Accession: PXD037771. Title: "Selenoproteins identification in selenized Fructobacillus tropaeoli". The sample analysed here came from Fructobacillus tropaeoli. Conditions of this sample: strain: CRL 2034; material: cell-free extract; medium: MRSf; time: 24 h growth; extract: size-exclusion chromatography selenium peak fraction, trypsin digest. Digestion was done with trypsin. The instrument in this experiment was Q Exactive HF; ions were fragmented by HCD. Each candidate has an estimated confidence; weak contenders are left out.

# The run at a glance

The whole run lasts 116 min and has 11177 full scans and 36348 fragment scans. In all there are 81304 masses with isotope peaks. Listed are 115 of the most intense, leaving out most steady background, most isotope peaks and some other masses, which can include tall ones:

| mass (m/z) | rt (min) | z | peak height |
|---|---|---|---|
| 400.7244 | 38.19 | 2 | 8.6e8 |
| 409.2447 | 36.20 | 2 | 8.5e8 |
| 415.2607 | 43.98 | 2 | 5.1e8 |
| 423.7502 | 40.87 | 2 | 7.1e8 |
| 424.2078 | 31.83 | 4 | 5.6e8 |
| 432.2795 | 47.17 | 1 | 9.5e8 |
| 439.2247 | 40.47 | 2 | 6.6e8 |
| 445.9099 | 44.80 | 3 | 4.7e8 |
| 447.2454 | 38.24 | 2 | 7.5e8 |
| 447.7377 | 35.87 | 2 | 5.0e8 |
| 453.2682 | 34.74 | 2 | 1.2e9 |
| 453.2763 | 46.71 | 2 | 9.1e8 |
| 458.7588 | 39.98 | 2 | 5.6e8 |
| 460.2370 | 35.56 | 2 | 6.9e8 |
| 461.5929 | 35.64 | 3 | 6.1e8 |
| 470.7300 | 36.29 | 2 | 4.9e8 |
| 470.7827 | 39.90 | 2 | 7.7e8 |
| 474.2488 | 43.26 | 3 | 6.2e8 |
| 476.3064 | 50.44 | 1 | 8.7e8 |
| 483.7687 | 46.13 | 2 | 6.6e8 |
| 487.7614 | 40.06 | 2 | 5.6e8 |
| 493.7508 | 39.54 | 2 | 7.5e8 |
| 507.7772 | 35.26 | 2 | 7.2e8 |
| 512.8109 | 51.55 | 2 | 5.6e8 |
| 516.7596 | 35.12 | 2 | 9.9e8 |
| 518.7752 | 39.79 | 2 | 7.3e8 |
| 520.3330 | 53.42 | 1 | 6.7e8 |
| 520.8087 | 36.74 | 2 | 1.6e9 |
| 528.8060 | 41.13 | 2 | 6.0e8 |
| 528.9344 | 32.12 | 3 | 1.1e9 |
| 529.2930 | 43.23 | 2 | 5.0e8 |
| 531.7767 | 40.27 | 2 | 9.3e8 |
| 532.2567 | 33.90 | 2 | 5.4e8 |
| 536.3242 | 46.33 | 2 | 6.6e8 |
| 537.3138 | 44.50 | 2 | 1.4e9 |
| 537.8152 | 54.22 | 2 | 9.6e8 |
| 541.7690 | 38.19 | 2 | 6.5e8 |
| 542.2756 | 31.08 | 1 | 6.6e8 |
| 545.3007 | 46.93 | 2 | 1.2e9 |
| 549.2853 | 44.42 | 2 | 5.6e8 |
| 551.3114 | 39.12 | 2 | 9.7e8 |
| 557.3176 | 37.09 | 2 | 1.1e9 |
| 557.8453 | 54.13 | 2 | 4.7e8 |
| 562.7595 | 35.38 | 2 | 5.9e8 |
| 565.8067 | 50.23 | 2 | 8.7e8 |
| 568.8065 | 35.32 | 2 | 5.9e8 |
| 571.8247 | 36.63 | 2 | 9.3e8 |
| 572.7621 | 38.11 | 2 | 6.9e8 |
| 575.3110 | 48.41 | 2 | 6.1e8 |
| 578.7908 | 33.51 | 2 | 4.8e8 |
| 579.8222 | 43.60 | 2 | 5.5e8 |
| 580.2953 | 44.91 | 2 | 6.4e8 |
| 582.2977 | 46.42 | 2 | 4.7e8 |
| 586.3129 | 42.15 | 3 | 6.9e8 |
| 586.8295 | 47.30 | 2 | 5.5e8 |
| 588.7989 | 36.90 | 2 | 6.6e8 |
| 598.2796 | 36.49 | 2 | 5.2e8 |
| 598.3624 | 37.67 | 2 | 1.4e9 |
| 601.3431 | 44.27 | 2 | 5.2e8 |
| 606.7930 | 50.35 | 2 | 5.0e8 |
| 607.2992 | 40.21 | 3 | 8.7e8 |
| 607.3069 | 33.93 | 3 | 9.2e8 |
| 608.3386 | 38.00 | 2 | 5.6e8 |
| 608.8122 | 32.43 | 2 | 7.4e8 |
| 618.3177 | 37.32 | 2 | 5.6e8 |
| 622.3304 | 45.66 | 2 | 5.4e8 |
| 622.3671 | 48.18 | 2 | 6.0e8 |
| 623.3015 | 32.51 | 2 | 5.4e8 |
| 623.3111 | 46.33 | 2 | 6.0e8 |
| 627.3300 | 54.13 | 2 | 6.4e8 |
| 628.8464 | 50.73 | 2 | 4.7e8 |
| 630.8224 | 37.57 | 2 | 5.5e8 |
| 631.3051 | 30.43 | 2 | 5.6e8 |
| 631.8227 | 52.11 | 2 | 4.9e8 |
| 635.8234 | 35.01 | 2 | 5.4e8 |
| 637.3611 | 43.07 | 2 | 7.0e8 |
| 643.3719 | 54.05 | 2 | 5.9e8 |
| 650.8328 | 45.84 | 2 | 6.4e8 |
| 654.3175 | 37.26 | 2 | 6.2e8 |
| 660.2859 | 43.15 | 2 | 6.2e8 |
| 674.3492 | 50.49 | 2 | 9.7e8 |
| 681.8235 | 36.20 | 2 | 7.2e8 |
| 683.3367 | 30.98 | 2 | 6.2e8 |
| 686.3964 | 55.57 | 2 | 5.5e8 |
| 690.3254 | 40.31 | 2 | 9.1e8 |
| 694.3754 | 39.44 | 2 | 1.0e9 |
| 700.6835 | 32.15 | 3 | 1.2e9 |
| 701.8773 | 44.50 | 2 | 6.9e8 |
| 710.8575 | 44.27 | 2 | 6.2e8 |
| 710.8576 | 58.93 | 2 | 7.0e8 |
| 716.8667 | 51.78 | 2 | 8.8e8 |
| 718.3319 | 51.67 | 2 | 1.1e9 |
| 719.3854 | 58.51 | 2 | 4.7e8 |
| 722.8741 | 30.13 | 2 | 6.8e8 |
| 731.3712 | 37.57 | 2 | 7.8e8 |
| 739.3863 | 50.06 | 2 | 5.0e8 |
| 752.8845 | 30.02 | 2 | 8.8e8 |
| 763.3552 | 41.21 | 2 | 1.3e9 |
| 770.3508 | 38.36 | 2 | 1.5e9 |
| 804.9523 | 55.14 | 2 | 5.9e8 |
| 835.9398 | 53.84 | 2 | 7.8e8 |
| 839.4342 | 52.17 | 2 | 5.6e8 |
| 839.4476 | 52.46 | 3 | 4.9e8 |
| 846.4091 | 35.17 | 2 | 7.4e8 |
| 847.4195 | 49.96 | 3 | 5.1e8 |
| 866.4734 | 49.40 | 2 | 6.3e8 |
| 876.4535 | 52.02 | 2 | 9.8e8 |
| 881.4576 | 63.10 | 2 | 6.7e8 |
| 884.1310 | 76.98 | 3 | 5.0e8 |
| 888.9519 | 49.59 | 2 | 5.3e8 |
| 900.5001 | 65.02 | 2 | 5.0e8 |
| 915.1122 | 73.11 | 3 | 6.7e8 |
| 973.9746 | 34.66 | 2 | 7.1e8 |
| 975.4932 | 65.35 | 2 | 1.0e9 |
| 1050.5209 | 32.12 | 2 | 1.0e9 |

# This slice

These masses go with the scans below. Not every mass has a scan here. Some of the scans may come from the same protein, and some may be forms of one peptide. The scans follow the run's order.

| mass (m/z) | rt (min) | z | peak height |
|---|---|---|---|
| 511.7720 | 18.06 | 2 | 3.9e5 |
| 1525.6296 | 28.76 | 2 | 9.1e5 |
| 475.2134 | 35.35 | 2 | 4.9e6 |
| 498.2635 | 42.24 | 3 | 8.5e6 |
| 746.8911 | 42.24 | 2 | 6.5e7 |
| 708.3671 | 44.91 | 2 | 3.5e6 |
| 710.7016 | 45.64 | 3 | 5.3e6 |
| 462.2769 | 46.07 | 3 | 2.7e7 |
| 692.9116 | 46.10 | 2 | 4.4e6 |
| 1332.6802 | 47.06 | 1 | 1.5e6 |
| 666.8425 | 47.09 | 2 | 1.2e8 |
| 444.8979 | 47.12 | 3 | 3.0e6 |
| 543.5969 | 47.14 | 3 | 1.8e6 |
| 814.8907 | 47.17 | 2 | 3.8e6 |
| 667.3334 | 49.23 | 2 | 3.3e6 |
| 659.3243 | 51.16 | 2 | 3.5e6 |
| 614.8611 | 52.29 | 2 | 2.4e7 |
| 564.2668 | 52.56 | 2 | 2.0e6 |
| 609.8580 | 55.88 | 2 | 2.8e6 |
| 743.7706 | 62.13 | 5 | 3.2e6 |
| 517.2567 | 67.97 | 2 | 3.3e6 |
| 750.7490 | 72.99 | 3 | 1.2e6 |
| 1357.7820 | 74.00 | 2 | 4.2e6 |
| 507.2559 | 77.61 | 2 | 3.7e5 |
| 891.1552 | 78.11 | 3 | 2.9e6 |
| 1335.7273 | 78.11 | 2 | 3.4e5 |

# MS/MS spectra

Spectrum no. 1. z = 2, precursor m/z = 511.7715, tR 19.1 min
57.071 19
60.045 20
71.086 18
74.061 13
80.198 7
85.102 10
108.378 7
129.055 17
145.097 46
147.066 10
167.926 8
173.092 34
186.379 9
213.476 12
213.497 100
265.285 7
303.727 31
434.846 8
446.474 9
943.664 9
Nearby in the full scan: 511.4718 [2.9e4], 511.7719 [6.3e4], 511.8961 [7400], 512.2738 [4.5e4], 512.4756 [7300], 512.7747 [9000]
Fragment assignments: none made
Candidates: no confident match

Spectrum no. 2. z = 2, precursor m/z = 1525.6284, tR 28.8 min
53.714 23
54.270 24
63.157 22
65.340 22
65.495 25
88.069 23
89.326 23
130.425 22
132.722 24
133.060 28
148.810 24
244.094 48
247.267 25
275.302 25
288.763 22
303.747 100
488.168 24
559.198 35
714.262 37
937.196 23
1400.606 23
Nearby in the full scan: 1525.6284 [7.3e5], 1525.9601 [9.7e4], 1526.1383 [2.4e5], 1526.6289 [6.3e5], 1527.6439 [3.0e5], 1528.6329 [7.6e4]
Fragment assignments: none made
Candidates: unassigned

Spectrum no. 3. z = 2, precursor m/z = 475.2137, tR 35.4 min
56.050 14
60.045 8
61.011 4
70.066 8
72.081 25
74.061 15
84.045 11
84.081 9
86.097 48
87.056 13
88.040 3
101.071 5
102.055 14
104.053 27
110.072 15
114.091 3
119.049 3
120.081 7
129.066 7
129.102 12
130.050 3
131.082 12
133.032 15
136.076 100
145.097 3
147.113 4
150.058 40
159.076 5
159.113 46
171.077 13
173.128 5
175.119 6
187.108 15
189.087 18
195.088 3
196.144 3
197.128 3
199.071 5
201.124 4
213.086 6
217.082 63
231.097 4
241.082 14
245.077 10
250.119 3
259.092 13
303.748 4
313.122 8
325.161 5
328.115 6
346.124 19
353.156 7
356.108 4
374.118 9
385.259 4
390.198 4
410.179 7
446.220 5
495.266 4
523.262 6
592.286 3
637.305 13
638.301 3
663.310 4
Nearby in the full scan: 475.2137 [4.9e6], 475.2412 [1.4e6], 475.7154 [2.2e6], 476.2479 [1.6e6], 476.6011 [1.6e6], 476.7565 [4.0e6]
Fragment assignments:
m/z 150.058: y(1)
m/z 313.122: y(2)
m/z 159.076: b(2)
m/z 353.156: b(4)
m/z 410.179: b(5)
m/z 523.262: b(6)
m/z 637.305: b(7)
m/z 60.045: a(1)
m/z 131.082: a(2)
m/z 325.161: a(4)
m/z 495.266: a(6)
m/z 86.097: imm(L/I)
m/z 87.056: imm(N)
m/z 104.053: imm(M)
m/z 110.072: imm(H)
m/z 136.076: imm(Y)
Candidates:
#1 SAGHGLNYM: favoured, 80%
From: Glucose uptake protein GlcU (GlcU) (FTRO_0031510, A0A3F3HEC7), if the peptide is right

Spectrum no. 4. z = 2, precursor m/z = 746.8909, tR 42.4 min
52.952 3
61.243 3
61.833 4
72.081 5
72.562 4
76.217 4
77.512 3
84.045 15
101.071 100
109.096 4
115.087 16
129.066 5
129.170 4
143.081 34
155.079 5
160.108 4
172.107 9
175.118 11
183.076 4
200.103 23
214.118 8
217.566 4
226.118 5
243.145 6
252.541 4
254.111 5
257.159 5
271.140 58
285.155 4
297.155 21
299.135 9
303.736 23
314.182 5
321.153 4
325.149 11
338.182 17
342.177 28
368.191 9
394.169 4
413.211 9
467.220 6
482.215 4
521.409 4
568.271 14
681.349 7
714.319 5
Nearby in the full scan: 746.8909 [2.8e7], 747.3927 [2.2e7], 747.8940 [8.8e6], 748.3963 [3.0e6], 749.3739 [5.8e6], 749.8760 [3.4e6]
Fragment assignments:
m/z 175.118: y(1)
m/z 338.182: y(2)
m/z 467.220: y(3)
m/z 568.271: y(4)
m/z 681.349: y(5)
m/z 143.081: b(2)
m/z 271.140: b(3)
m/z 342.177: b(4)
m/z 413.211: b(5)
m/z 321.153: y(2)-NH3
m/z 254.111: b(3)-NH3
m/z 325.149: b(4)-NH3
m/z 115.087: a(2)
m/z 243.145: a(3)
m/z 314.182: a(4)
m/z 172.107: int. AQ-CO
m/z 200.103: int. AQ
m/z 84.045: imm(E-H2O)
m/z 101.071: imm(Q)
Candidates:
#1 AAQAATGLQITEYR: secure, 99%
From: Fe2+ or Zn2+ uptake regulation protein Fur/Zur (Fur) (fur, A0A3F3GZ00)

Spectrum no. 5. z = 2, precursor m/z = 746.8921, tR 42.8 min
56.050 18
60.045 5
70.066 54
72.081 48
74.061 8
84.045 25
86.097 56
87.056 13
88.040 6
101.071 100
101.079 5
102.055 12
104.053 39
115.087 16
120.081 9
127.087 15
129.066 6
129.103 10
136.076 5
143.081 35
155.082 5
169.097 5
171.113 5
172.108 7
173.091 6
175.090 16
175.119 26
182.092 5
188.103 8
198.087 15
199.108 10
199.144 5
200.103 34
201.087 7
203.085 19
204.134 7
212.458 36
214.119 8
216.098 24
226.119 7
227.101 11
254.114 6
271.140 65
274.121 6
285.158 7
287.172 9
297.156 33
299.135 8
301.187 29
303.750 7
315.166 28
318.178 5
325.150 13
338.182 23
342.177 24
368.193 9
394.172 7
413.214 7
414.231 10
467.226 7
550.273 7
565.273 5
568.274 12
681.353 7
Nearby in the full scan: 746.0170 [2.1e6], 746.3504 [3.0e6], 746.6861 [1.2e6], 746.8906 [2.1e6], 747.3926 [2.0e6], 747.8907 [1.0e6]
The same precursor as scan 4 and at about the same time. The peaks in common include scan 4's b(3), b(4), b(5), y(1), y(2), y(3), y(4) and y(5).
Fragment assignments:
m/z 175.119: y(1)
m/z 338.182: y(2)
m/z 467.226: y(3)
m/z 568.274: y(4)
m/z 681.353: y(5)
m/z 143.081: b(2)
m/z 271.140: b(3)
m/z 342.177: b(4)
m/z 413.214: b(5)
m/z 254.114: b(3)-NH3
m/z 325.150: b(4)-NH3
m/z 115.087: a(2)
m/z 74.061: imm(T)
m/z 84.045: imm(E-H2O)
m/z 86.097: imm(L/I)
m/z 101.071: imm(Q)
m/z 102.055: imm(E)
m/z 136.076: imm(Y)
Candidates:
#1 AAQAATGLQITEYR: secure, 99%
From: Fe2+ or Zn2+ uptake regulation protein Fur/Zur (Fur) (fur, A0A3F3GZ00)

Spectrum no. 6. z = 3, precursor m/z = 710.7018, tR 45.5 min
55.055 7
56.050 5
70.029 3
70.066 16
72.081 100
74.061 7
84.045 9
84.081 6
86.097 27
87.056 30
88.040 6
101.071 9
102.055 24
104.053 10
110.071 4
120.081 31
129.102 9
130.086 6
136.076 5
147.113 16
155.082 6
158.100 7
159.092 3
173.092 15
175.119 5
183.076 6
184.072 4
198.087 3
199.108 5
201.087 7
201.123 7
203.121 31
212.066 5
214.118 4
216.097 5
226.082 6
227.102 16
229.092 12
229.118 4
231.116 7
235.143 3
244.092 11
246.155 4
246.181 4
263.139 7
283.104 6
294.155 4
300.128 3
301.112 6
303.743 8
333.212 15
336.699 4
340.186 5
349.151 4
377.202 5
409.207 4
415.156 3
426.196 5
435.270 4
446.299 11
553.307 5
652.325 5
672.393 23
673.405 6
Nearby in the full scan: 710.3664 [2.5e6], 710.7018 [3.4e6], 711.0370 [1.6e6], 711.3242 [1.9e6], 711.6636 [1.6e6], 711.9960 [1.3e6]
Fragment assignments: none made
Candidates: unidentified

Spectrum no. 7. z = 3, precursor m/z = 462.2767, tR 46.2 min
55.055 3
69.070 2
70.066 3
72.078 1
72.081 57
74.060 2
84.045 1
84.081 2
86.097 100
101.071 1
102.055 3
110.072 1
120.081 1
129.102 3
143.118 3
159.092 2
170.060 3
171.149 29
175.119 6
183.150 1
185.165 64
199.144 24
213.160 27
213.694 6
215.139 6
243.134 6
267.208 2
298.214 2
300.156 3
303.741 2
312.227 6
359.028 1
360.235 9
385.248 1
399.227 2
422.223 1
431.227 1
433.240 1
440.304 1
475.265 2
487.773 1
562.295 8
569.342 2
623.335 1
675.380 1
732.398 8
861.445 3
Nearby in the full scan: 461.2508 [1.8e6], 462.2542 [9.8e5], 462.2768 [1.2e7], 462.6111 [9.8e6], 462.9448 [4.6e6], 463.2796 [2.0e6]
Fragment assignments:
m/z 175.119: y(1)
m/z 360.235: y(3)
m/z 475.265: y(4)
m/z 562.295: y(5)
m/z 675.380: y(6)
m/z 732.398: y(7)
m/z 861.445: y(8)
m/z 431.227: y(8)²⁺
m/z 487.773: y(9)²⁺
m/z 213.160: b(2)
m/z 312.227: b(3)
m/z 422.223: y(8)-H2O²⁺
m/z 185.165: a(2)
m/z 171.149: int. VV-CO
m/z 199.144: int. VV
m/z 215.139: int. IE-CO
m/z 243.134: int. IE
m/z 298.214: int. VVV
m/z 300.156: int. IEG
m/z 399.227: int. VIEG
m/z 72.081: imm(V)
m/z 84.045: imm(E-H2O)
m/z 84.081: imm(K-NH3)
m/z 86.097: imm(L/I)
m/z 102.055: imm(E)
Candidates:
#1 LVVVIEGISDGKR: secure, 99%
From: Fe2+ or Zn2+ uptake regulation protein Fur/Zur (Fur) (fur, A0A3F3GZ00)

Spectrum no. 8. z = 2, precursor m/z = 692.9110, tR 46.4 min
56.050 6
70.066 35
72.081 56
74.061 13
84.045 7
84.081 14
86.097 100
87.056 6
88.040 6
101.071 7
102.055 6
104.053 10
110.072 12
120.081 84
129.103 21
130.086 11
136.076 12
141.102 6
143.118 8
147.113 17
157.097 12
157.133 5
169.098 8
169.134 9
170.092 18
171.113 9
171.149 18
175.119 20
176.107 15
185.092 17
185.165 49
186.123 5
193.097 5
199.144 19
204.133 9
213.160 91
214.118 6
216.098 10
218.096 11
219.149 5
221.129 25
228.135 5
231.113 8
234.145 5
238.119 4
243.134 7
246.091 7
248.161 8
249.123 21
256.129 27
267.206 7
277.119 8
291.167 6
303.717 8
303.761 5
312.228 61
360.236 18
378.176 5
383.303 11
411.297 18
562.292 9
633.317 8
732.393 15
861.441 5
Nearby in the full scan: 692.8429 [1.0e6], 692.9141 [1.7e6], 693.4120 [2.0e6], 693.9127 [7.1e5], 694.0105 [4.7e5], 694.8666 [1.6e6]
The same neutral mass as scan 7, in a different charge state and at about the same time. The peaks in common include scan 7's b(2), b(3), y(1), y(3), y(5), y(7) and y(8).
Fragment assignments:
m/z 175.119: y(1)
m/z 360.236: y(3)
m/z 562.292: y(5)
m/z 732.393: y(7)
m/z 861.441: y(8)
m/z 213.160: b(2)
m/z 312.228: b(3)
m/z 411.297: b(4)
m/z 185.165: a(2)
m/z 383.303: a(4)
m/z 143.118: int. GI-CO
m/z 171.113: int. GI
m/z 171.149: int. VV-CO
m/z 186.123: int. GK
m/z 199.144: int. VV
m/z 243.134: int. IE
m/z 72.081: imm(V)
m/z 84.045: imm(E-H2O)
m/z 84.081: imm(K-NH3)
m/z 86.097: imm(L/I)
m/z 88.040: imm(D)
m/z 102.055: imm(E)
Candidates:
#1 LVVVIEGISDGKR: secure, 99%
From: Fe2+ or Zn2+ uptake regulation protein Fur/Zur (Fur) (fur, A0A3F3GZ00)

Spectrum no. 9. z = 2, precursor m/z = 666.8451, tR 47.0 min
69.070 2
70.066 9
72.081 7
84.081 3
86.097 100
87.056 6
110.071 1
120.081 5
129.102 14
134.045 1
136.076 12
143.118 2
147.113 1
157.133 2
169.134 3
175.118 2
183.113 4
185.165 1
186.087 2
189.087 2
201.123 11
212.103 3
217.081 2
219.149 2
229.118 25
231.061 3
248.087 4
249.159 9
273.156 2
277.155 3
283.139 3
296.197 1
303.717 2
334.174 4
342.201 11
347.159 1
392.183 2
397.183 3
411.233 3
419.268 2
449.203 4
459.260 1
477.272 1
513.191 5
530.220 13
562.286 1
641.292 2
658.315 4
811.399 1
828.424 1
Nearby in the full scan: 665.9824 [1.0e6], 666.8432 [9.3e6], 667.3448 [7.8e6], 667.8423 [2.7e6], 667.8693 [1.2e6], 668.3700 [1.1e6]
Fragment assignments:
m/z 134.045: y(1)
m/z 248.087: y(2)
m/z 530.220: y(5)
m/z 658.315: y(6)
m/z 828.424: y(8)
m/z 229.118: b(2)
m/z 342.201: b(3)
m/z 562.286: b(5)
m/z 231.061: y(2)-NH3
m/z 513.191: y(5)-NH3
m/z 641.292: y(6)-NH3
m/z 811.399: y(8)-NH3
m/z 201.123: a(2)
m/z 186.087: int. NA
m/z 212.103: int. PN
m/z 249.159: int. LY-CO
m/z 277.155: int. LY
m/z 283.139: int. PNA
m/z 334.174: int. LYG
m/z 392.183: int. DLY
m/z 397.183: int. PNAN
m/z 411.233: int. KPNA
m/z 449.203: int. DLYG
m/z 70.066: imm(P)
m/z 84.081: imm(K-NH3)
m/z 86.097: imm(L/I)
m/z 87.056: imm(N)
m/z 136.076: imm(Y)
Candidates:
#1 IDLYGIKPNAND: secure, 99%
From: Fe2+ or Zn2+ uptake regulation protein Fur/Zur (Fur) (fur, A0A3F3GZ00)

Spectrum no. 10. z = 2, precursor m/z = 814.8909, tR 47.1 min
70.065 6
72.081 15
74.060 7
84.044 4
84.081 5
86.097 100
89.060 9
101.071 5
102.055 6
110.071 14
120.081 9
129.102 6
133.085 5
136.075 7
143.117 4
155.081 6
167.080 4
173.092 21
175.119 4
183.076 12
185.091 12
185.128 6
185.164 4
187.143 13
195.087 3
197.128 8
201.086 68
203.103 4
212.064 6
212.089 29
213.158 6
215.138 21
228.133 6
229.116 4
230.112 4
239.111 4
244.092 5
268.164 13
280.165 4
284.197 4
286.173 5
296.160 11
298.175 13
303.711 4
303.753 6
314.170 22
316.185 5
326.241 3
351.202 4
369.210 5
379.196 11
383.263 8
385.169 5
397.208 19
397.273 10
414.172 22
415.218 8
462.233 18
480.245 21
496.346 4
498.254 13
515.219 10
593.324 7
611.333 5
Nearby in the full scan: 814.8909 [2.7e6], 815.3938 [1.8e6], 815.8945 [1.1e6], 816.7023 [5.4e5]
Fragment assignments:
m/z 414.172: y(4)
m/z 515.219: y(5)
m/z 201.086: b(2)
m/z 314.170: b(3)
m/z 415.218: b(4)
m/z 183.076: b(2)-H2O
m/z 296.160: b(3)-H2O
m/z 397.208: b(4)-H2O
m/z 498.254: b(5)-H2O
m/z 611.333: b(6)-H2O
m/z 102.055: a(1)
m/z 173.092: a(2)
m/z 286.173: a(3)
m/z 185.091: int. TT-H2O
m/z 185.128: int. AL
m/z 185.164: int. LV-CO
m/z 187.143: int. LT-CO
m/z 195.087: int. HG
m/z 197.128: int. LT-H2O
m/z 203.103: int. TT
m/z 213.158: int. LV
m/z 215.138: int. LT
m/z 229.116: int. VE
m/z 230.112: int. QT
m/z 239.111: int. TH
m/z 298.175: int. LTT-H2O
m/z 316.185: int. LTT
m/z 72.081: imm(V)
m/z 74.060: imm(T)
m/z 84.044: imm(E-H2O)
m/z 86.097: imm(L/I)
m/z 101.071: imm(Q)
m/z 110.071: imm(H)
Candidates:
#1 EALTTLVEEQTHGNS: probable, 90%
From: CCA-adding enzyme (cca, A0ABN9YUR3)

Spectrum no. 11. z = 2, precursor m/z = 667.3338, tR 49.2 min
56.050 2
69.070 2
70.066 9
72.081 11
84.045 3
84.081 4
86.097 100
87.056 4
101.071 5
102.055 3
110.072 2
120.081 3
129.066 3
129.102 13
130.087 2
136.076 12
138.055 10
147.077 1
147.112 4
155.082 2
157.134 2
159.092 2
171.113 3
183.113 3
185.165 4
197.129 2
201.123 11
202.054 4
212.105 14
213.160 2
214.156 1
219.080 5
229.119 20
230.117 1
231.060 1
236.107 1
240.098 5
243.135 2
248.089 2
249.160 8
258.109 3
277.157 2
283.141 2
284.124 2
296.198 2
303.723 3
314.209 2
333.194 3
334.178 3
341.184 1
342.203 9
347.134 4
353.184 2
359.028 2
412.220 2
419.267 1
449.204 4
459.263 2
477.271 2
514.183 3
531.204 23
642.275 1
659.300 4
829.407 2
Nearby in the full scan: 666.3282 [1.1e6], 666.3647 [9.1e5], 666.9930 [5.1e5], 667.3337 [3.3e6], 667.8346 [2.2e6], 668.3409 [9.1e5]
Against scan 9, the neutral mass is about 0.98 Da heavier. The peaks in common include scan 9's b(2), b(3) and y(2). Shifted by that mass: scan 9's y(5) to 531.204, y(6) to 659.300, y(8) to 829.407.
Fragment assignments:
m/z 248.089: y(2)
m/z 531.204: y(5)
m/z 659.300: y(6)
m/z 829.407: y(8)
m/z 229.119: b(2)
m/z 342.203: b(3)
m/z 231.060: y(2)-NH3
m/z 514.183: y(5)-NH3
m/z 642.275: y(6)-NH3
m/z 201.123: a(2)
m/z 314.209: a(3)
m/z 171.113: int. GI
m/z 249.160: int. LY-CO
m/z 277.157: int. LY
m/z 284.124: int. PN(deam)A
m/z 334.178: int. LYG
m/z 341.184: int. KPN(deam)
m/z 412.220: int. KPN(deam)A
m/z 449.204: int. DLYG
m/z 70.066: imm(P)
m/z 84.081: imm(K-NH3)
m/z 86.097: imm(L/I)
m/z 87.056: imm(N)
m/z 136.076: imm(Y)
Candidates:
#1 IDLYGIKPN(deam)AND: favoured, 65%
#2 IDLYGIKPNAN(deam)D: outside chance, 30%
From: Fe2+ or Zn2+ uptake regulation protein Fur/Zur (Fur) (fur, A0A3F3GZ00)

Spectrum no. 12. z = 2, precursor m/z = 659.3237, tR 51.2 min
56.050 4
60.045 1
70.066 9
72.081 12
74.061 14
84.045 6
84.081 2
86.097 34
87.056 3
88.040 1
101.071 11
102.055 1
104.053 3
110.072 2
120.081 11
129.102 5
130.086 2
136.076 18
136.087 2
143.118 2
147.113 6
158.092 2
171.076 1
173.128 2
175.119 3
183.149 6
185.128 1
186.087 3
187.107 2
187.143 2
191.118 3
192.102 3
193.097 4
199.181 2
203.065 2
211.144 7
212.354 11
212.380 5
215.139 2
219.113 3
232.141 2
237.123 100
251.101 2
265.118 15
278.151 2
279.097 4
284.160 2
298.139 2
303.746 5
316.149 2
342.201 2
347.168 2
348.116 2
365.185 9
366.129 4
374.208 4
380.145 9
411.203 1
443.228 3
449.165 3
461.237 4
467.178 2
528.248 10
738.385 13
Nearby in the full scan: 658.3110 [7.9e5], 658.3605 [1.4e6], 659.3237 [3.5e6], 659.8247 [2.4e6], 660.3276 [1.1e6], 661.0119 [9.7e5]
Fragment assignments:
m/z 147.113: y(1)
m/z 278.151: y(2)
m/z 365.185: y(3)
m/z 528.248: y(4)
m/z 738.385: y(6)
m/z 265.118: b(2)
m/z 380.145: b(3)
m/z 467.178: b(4)
m/z 129.102: y(1)-H2O
m/z 130.086: y(1)-NH3
m/z 461.237: y(8)-NH3²⁺
m/z 449.165: b(4)-H2O
m/z 74.061: a(1)
m/z 237.123: a(2)
m/z 183.149: int. LP-CO
m/z 203.065: int. DS
m/z 211.144: int. LP
m/z 251.101: int. YS
m/z 279.097: int. YD
m/z 298.139: int. DSL-H2O
m/z 316.149: int. DSL
m/z 348.116: int. YDS-H2O
m/z 366.129: int. YDS
m/z 374.208: int. PIY
m/z 60.045: imm(S)
m/z 70.066: imm(P)
m/z 84.081: imm(K-NH3)
m/z 86.097: imm(L/I)
m/z 88.040: imm(D)
m/z 104.053: imm(M)
m/z 136.076: imm(Y)
Candidates:
#1 TYDSLPIYSMK: secure, 99%
From: CCA-adding enzyme (cca, A0ABN9YUR3)

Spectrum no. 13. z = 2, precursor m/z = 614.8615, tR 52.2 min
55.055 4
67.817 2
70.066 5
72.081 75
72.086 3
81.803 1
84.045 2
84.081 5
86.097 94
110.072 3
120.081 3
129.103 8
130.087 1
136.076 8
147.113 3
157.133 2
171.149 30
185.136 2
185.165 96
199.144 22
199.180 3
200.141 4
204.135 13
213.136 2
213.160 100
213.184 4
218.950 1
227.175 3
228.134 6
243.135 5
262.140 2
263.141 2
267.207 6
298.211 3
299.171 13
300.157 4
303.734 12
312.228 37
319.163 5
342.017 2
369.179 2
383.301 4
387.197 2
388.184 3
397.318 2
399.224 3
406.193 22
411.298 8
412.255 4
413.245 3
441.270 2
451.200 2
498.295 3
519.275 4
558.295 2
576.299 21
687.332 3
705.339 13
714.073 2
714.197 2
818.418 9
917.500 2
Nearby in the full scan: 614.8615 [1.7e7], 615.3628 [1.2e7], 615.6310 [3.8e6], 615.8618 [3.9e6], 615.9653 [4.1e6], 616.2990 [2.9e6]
Relative to scan 8, this peptide measures about 156.10 Da lighter. The peaks in common include scan 8's b(2), b(3) and b(4). Moved by the same mass: scan 8's y(3) to 204.135 (y(2) here), y(5) to 406.193 (y(4) here), y(7) to 576.299 (y(6) here), y(8) to 705.339 (y(7) here).
Fragment assignments:
m/z 147.113: y(1)
m/z 204.135: y(2)
m/z 319.163: y(3)
m/z 406.193: y(4)
m/z 519.275: y(5)
m/z 576.299: y(6)
m/z 705.339: y(7)
m/z 818.418: y(8)
m/z 917.500: y(9)
m/z 213.160: b(2)
m/z 312.228: b(3)
m/z 411.298: b(4)
m/z 129.103: y(1)-H2O
m/z 130.087: y(1)-NH3
m/z 388.184: y(4)-H2O
m/z 558.295: y(6)-H2O
m/z 687.332: y(7)-H2O
m/z 185.165: a(2)
m/z 383.301: a(4)
m/z 171.149: int. VV-CO
m/z 199.144: int. VV
m/z 243.135: int. IE
m/z 298.211: int. VVV
m/z 300.157: int. IEG
m/z 399.224: int. VIEG
m/z 441.270: int. VVIE
m/z 72.081: imm(V)
m/z 84.045: imm(E-H2O)
m/z 84.081: imm(K-NH3)
m/z 86.097: imm(L/I)
Candidates:
#1 LVVVIEGISDGK: secure, 99%
From: Fe2+ or Zn2+ uptake regulation protein Fur/Zur (Fur) (fur, A0A3F3GZ00)

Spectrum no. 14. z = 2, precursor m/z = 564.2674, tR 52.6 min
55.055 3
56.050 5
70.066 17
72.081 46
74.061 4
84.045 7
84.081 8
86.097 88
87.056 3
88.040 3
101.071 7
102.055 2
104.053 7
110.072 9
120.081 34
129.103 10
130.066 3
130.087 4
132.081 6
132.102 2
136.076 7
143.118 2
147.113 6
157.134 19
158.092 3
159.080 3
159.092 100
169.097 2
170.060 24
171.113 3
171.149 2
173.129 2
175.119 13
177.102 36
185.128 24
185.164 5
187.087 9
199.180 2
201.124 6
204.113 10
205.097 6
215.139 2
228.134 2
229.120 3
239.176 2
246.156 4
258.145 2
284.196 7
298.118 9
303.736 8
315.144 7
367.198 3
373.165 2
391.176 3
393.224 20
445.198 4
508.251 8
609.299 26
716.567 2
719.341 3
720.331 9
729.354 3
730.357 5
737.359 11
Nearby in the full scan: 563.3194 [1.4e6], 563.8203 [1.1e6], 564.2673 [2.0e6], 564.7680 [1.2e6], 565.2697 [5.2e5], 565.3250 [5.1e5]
Fragment assignments:
m/z 175.119: y(1)
m/z 246.156: y(2)
m/z 393.224: y(3)
m/z 508.251: y(4)
m/z 609.299: y(5)
m/z 737.359: y(6)
m/z 205.097: b(2)
m/z 391.176: b(3)
m/z 158.092: y(1)-NH3
m/z 719.341: y(6)-H2O
m/z 720.331: y(6)-NH3
m/z 187.087: b(2)-H2O
m/z 373.165: b(3)-H2O
m/z 177.102: a(2)
m/z 315.144: int. WQ
m/z 74.061: imm(T)
m/z 84.045: imm(Q-NH3)
m/z 88.040: imm(D)
m/z 101.071: imm(Q)
m/z 120.081: imm(F)
m/z 159.092: imm(W)
Candidates:
#1 GFWQTDFAR: secure, 99%
From: phosphomevalonate kinase (R53137_KAKDMLNK_00172, A0ABM9MMP0)

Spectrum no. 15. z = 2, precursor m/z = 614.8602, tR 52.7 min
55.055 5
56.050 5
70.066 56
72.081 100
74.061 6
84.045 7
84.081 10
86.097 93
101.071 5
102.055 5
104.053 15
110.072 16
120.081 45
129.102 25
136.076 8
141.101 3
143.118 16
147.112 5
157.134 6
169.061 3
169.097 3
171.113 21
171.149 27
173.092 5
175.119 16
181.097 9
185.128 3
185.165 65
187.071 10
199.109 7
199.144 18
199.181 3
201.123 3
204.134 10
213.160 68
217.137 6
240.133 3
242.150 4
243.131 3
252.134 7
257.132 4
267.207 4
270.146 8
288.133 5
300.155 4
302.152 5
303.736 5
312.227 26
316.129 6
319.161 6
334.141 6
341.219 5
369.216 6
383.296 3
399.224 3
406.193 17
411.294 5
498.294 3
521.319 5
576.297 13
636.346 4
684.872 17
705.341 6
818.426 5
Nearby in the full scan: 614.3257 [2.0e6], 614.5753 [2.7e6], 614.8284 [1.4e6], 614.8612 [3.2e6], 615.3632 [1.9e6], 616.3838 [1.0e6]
The same precursor as scan 13 and at about the same time. The peaks in common include that scan's b(4), y(1), y(2), y(3), y(4), y(6), y(7) and y(8).
Fragment assignments:
m/z 147.112: y(1)
m/z 204.134: y(2)
m/z 319.161: y(3)
m/z 406.193: y(4)
m/z 576.297: y(6)
m/z 705.341: y(7)
m/z 818.426: y(8)
m/z 213.160: b(2)
m/z 312.227: b(3)
m/z 411.294: b(4)
m/z 129.102: y(1)-H2O
m/z 185.165: a(2)
m/z 143.118: int. GI-CO
m/z 169.061: int. EG-H2O
m/z 171.113: int. GI
m/z 171.149: int. VV-CO
m/z 187.071: int. EG
m/z 199.144: int. VV
m/z 201.123: int. IS
m/z 243.131: int. IE
m/z 300.155: int. IEG
m/z 399.224: int. VIEG
m/z 72.081: imm(V)
m/z 84.045: imm(E-H2O)
m/z 84.081: imm(K-NH3)
m/z 86.097: imm(L/I)
m/z 102.055: imm(E)
Candidates:
#1 LVVVIEGISDGK: secure, 99%
From: Fe2+ or Zn2+ uptake regulation protein Fur/Zur (Fur) (fur, A0A3F3GZ00)

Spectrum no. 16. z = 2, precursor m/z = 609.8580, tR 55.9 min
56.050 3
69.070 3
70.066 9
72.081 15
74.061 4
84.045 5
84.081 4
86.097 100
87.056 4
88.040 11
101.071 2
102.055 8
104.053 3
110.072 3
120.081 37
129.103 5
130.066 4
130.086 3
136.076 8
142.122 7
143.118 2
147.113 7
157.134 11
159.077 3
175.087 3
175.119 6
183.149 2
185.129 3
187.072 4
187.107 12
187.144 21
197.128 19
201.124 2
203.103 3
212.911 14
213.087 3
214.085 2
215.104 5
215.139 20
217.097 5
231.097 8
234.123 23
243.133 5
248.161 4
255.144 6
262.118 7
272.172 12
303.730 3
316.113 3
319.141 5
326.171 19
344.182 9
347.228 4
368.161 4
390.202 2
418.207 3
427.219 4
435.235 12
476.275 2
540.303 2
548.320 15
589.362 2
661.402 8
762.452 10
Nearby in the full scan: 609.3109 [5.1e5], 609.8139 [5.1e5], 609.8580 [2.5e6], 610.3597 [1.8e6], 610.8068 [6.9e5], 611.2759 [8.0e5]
Fragment assignments:
m/z 175.119: y(1)
m/z 272.172: y(2)
m/z 435.235: y(3)
m/z 548.320: y(4)
m/z 661.402: y(5)
m/z 762.452: y(6)
m/z 215.139: b(2)
m/z 344.182: b(3)
m/z 255.144: y(2)-NH3
m/z 418.207: y(3)-NH3
m/z 197.128: b(2)-H2O
m/z 326.171: b(3)-H2O
m/z 540.303: b(5)-H2O
m/z 187.144: a(2)
m/z 203.103: int. TE-CO
m/z 213.087: int. TE-H2O
m/z 231.097: int. TE
m/z 243.133: int. EL
m/z 70.066: imm(P)
m/z 74.061: imm(T)
m/z 84.045: imm(E-H2O)
m/z 86.097: imm(L/I)
m/z 102.055: imm(E)
m/z 136.076: imm(Y)
Candidates:
#1 ITELTILYPR: secure, 99%
From: Uncharacterized protein (FTRO_0012920, A0A3F3GX48)

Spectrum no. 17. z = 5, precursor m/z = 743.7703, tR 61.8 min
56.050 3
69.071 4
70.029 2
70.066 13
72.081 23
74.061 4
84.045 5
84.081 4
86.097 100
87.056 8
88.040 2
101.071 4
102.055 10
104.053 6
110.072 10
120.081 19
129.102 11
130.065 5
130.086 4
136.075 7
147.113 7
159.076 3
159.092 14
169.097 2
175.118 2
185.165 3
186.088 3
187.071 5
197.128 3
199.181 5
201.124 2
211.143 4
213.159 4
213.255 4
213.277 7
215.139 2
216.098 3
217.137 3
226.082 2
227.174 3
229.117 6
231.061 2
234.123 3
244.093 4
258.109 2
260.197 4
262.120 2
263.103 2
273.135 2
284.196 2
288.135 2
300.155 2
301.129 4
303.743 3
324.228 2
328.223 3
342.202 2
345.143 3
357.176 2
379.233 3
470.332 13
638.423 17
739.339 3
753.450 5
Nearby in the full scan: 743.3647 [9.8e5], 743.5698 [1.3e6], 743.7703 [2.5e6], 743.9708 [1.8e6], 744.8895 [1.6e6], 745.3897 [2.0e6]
Fragment assignments:
m/z 147.113: y(1)
m/z 74.061: y(1)²⁺
m/z 260.197: y(2)
m/z 470.332: y(4)
m/z 638.423: y(6)
m/z 753.450: y(7)
m/z 301.129: b(2)
m/z 739.339: b(19)³⁺
m/z 129.102: y(1)-H2O
m/z 130.086: y(1)-NH3
m/z 273.135: a(2)
m/z 159.076: int. AS
m/z 169.097: int. PA
m/z 185.165: int. VI-CO
m/z 186.088: int. AN
m/z 187.071: int. DA
m/z 199.181: int. II-CO
m/z 201.124: int. ID-CO
m/z 211.143: int. PL
m/z 213.159: int. VI
m/z 216.098: int. NT
m/z 226.082: int. NE-H2O
m/z 227.174: int. II
m/z 229.117: int. ID
m/z 234.123: int. NF-CO
m/z 244.093: int. NE
m/z 258.109: int. DAA
m/z 262.120: int. NF
m/z 263.103: int. FD
m/z 300.155: int. IDA
m/z 324.228: int. PLI
m/z 342.202: int. IID
m/z 345.143: int. TNE
m/z 357.176: int. NEI
m/z 379.233: int. PAPL
m/z 70.066: imm(P)
m/z 72.081: imm(V)
m/z 84.045: imm(E-H2O)
m/z 84.081: imm(K-NH3)
m/z 86.097: imm(L/I)
m/z 87.056: imm(N)
m/z 88.040: imm(D)
m/z 101.071: imm(Q)
m/z 102.055: imm(E)
m/z 110.072: imm(H)
m/z 120.081: imm(F)
m/z 136.075: imm(Y)
Candidates:
#1 HYDAASHPHYHVINTQTNEIIDAANFDPAPLIK as its M+2 isotope: uncertain, 55%
From: Fe2+ or Zn2+ uptake regulation protein Fur/Zur (Fur) (fur, A0A3F3GZ00), if the peptide is right

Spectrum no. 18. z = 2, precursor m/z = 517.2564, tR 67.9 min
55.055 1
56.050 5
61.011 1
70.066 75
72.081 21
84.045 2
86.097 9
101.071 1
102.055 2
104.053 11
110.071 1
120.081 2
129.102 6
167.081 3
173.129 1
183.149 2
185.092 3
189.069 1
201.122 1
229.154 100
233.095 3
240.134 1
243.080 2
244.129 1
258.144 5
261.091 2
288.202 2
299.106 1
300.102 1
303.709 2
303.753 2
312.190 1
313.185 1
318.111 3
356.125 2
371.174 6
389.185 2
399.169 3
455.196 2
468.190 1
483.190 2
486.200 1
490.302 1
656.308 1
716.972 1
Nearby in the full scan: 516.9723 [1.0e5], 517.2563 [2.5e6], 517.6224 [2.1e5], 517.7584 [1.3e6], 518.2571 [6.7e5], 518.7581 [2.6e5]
Fragment assignments:
m/z 229.154: y(2)
m/z 261.091: b(2)
m/z 318.111: b(3)
m/z 243.080: b(2)-H2O
m/z 300.102: b(3)-H2O
m/z 399.169: b(4)-H2O
m/z 486.200: b(5)-H2O
m/z 656.308: b(7)-H2O
m/z 102.055: a(1)
m/z 233.095: a(2)
m/z 173.129: int. SL-CO
m/z 189.069: int. MG
m/z 201.122: int. SL
m/z 240.134: int. SLG-H2O
m/z 244.129: int. GVS
m/z 258.144: int. SLG
m/z 389.185: int. SLGM
m/z 70.066: imm(P)
m/z 72.081: imm(V)
m/z 84.045: imm(E-H2O)
m/z 86.097: imm(L/I)
m/z 104.053: imm(M)
Candidates:
#1 EMGVSLGMPL: outside chance, 30%
From: Glucose uptake protein GlcU (GlcU) (FTRO_0031510, A0A3F3HEC7), if the peptide is right

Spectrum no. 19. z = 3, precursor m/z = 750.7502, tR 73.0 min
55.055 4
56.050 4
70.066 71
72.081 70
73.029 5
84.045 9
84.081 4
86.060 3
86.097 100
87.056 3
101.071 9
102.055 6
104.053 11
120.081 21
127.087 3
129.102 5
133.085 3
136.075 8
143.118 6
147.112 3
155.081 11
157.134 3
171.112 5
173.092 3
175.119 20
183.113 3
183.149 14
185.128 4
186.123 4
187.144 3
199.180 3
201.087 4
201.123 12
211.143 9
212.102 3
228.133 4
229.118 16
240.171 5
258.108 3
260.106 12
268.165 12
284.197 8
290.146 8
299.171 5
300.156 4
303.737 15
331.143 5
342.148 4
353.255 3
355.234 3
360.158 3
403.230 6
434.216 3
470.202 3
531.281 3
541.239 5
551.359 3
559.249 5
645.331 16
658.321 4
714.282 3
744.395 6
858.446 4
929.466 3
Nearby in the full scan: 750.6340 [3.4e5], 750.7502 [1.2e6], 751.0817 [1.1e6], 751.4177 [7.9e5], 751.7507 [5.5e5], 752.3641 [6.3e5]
Fragment assignments:
m/z 175.119: y(1)
m/z 290.146: y(2)
m/z 403.230: y(3)
m/z 645.331: y(5)
m/z 744.395: y(6)
m/z 858.446: y(7)
m/z 229.118: b(2)
m/z 360.158: b(3)
m/z 559.249: b(5)
m/z 658.321: b(6)
m/z 342.148: b(3)-H2O
m/z 470.202: b(4)-H2O
m/z 541.239: b(5)-H2O
m/z 102.055: a(1)
m/z 201.123: a(2)
m/z 127.087: int. GP-CO
m/z 143.118: int. AV-CO
m/z 155.081: int. GP
m/z 157.134: int. LA-CO
m/z 171.112: int. AV
m/z 183.149: int. PL-CO
m/z 185.128: int. LA
m/z 211.143: int. PL
m/z 228.133: int. AVG
m/z 260.106: int. MQ
m/z 268.165: int. GPL
m/z 284.197: int. AVL
m/z 299.171: int. QAV
m/z 331.143: int. MQA
m/z 355.234: int. AVLA
m/z 70.066: imm(P)
m/z 72.081: imm(V)
m/z 84.045: imm(E-H2O)
m/z 86.097: imm(L/I)
m/z 87.056: imm(N)
m/z 101.071: imm(Q)
m/z 104.053: imm(M)
Candidates:
#1 EVMQAVLAVGPLLANVNQIDR: secure, 99%
From: CCA-adding enzyme (cca, A0ABN9YUR3)

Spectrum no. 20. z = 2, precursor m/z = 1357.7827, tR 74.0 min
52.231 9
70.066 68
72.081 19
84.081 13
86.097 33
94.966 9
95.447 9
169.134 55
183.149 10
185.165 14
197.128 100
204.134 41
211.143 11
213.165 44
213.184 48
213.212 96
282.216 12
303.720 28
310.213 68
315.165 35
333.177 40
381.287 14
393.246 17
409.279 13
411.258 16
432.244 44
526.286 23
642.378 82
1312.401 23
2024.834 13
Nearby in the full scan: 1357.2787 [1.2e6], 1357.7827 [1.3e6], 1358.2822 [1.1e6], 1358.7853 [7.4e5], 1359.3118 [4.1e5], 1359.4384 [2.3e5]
Fragment assignments:
m/z 204.134: y(2)
m/z 310.213: b(3)
m/z 411.258: b(4)
m/z 393.246: b(4)-H2O
m/z 185.165: a(2)
m/z 282.216: a(3)
m/z 70.066: imm(P)
m/z 72.081: imm(V)
m/z 84.081: imm(K-NH3)
m/z 86.097: imm(L/I)
Candidates:
#1 VLPTGYLTPALSQFLTLLGQRGLAGK: uncertain, 60%
#2 LVPVITDGSAVLGLGNIGPGAGLPIVEGK as its M+1 isotope: outside chance, 15%
From: phosphomevalonate kinase (R53137_KAKDMLNK_00172, A0ABM9MMP0), if the peptide is right

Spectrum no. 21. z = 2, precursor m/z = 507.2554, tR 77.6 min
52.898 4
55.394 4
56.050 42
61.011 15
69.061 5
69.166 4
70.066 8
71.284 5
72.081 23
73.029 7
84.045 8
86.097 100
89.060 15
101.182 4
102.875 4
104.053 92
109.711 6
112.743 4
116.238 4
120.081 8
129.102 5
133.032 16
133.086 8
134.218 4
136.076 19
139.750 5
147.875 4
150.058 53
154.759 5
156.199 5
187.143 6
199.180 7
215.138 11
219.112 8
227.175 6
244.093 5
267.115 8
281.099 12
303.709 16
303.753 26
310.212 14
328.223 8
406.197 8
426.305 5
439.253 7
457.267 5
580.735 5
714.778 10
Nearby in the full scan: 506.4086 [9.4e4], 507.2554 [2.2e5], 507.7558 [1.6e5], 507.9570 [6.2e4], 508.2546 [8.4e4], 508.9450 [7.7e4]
Fragment assignments:
m/z 150.058: y(1)
m/z 281.099: y(2)
m/z 215.138: b(2)
m/z 328.223: b(3)
m/z 310.212: b(3)-H2O
m/z 187.143: a(2)
m/z 199.180: int. LL-CO
m/z 227.175: int. LL
m/z 406.197: int. LEY
m/z 457.267: int. TLLE
m/z 84.045: imm(E-H2O)
m/z 86.097: imm(L/I)
m/z 104.053: imm(M)
m/z 136.076: imm(Y)
Candidates:
#1 LTLLEYMM: probable, 90%
From: Fe2+ or Zn2+ uptake regulation protein Fur/Zur (Fur) (fur, A0A3F3GZ00)

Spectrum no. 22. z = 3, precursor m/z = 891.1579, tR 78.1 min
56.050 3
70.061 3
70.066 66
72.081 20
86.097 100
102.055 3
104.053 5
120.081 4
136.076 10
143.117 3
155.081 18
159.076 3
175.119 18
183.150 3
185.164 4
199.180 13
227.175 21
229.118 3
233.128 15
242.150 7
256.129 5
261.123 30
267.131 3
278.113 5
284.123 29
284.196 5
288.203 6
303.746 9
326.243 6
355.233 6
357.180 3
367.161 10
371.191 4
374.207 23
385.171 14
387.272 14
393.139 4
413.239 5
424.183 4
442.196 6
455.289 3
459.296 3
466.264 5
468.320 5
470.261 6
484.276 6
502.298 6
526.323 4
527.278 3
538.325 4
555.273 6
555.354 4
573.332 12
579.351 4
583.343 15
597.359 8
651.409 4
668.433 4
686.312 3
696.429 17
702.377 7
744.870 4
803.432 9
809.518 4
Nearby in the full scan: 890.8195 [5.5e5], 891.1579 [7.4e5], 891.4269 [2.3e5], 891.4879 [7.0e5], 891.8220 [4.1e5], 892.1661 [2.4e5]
Fragment assignments:
m/z 175.119: y(1)
m/z 288.203: y(2)
m/z 387.272: y(3)
m/z 502.298: y(4)
m/z 573.332: y(5)
m/z 702.377: y(6)
m/z 803.432: y(7)
m/z 744.870: y(14)²⁺
m/z 227.175: b(2)
m/z 326.243: b(3)
m/z 455.289: b(4)
m/z 526.323: b(5)
m/z 583.343: b(6)
m/z 696.429: b(7)
m/z 809.518: b(8)
m/z 199.180: a(2)
m/z 555.354: a(6)
m/z 668.433: a(7)
m/z 155.081: int. PG
m/z 159.076: int. TG
m/z 229.118: int. VE
m/z 233.128: int. PY-CO
m/z 242.150: int. AGL
m/z 261.123: int. PY
m/z 284.123: int. PGE
m/z 284.196: int. GLL
m/z 355.233: int. AGLL
m/z 357.180: int. VEAG
m/z 371.191: int. EAGL
m/z 374.207: int. LPY
m/z 385.171: int. PGET
m/z 413.239: int. LVEA
m/z 442.196: int. PGETG
m/z 555.273: int. PGETGL
m/z 70.066: imm(P)
m/z 72.081: imm(V)
m/z 86.097: imm(L/I)
m/z 102.055: imm(E)
m/z 104.053: imm(M)
m/z 136.076: imm(Y)
Candidates:
#1 ILVEAGLLPYLPGETGLMTEADVLR as its M+1 isotope: secure, 99%
From: CCA-adding enzyme (cca, A0ABN9YUR3)

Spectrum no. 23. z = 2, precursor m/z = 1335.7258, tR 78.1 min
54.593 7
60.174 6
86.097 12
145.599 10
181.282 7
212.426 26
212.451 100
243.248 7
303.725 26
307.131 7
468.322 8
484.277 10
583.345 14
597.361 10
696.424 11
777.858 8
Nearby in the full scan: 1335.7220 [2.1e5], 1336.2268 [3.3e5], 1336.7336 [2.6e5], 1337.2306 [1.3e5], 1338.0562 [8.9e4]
Fragment assignments:
m/z 583.345: b(6)
m/z 696.424: b(7)
m/z 86.097: imm(L/I)
Candidates:
#1 ILVEAGLLPYLPGETGLMTEADVLR: uncertain, 55%
From: CCA-adding enzyme (cca, A0ABN9YUR3), if the peptide is right

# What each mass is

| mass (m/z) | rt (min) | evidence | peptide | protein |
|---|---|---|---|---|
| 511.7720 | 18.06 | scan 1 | unlabelled | - |
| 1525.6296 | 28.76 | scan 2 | unlabelled | - |
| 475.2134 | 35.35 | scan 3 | SAGHGLNYM (uncertain) | Glucose uptake protein GlcU (GlcU) (A0A3F3HEC7), if the peptide is right |
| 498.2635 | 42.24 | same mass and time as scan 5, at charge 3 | AAQAATGLQITEYR | fur |
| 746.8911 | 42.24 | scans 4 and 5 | AAQAATGLQITEYR | fur |
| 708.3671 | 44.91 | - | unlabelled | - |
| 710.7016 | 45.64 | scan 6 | unlabelled | - |
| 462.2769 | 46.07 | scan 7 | LVVVIEGISDGKR | fur |
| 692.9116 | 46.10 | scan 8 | LVVVIEGISDGKR | fur |
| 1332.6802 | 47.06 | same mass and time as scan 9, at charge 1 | IDLYGIKPNAND | fur |
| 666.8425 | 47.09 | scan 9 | IDLYGIKPNAND | fur |
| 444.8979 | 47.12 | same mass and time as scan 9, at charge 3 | IDLYGIKPNAND | fur |
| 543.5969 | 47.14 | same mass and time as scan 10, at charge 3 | EALTTLVEEQTHGNS | cca |
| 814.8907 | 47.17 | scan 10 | EALTTLVEEQTHGNS | cca |
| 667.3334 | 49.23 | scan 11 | IDLYGIKPN(deam)AND (site uncertain) | fur |
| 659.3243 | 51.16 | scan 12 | TYDSLPIYSMK | cca |
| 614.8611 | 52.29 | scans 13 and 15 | LVVVIEGISDGK | fur |
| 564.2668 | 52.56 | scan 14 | GFWQTDFAR | phosphomevalonate kinase (A0ABM9MMP0) |
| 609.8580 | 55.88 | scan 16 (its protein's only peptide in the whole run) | ITELTILYPR | Uncharacterized protein (A0A3F3GX48) (rests on one peptide) |
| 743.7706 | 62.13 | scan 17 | HYDAASHPHYHVINTQTNEIIDAANFDPAPLIK as its M+2 isotope (uncertain) | fur, if the peptide is right |
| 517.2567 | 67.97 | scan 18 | EMGVSLGMPL (only a guess) | Glucose uptake protein GlcU (GlcU) (A0A3F3HEC7), if the peptide is right |
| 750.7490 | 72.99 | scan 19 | EVMQAVLAVGPLLANVNQIDR | cca |
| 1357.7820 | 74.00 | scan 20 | VLPTGYLTPALSQFLTLLGQRGLAGK (uncertain) | phosphomevalonate kinase (A0ABM9MMP0), if the peptide is right |
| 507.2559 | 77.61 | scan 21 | LTLLEYMM | fur |
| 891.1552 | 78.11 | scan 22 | ILVEAGLLPYLPGETGLMTEADVLR as its M+1 isotope | cca |
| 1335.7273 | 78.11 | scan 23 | ILVEAGLLPYLPGETGLMTEADVLR (uncertain) | cca, if the peptide is right |

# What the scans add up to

- Scans 4, 5, 7, 8, 9, 11, 13, 15 and 21: 5 peptides of Fe2+ or Zn2+ uptake regulation protein Fur/Zur (Fur) (fur, A0A3F3GZ00). These scans cover residues 21-28, 63-75 and 109-134 of its 134 residues. Scan 17 may belong here too.
- Scans 10, 12, 19 and 22: 4 peptides of CCA-adding enzyme (cca, A0ABN9YUR3). These scans cover residues 219-243, 286-306, 339-349 and 391-405 of its 405 residues. Scan 23 may belong here too.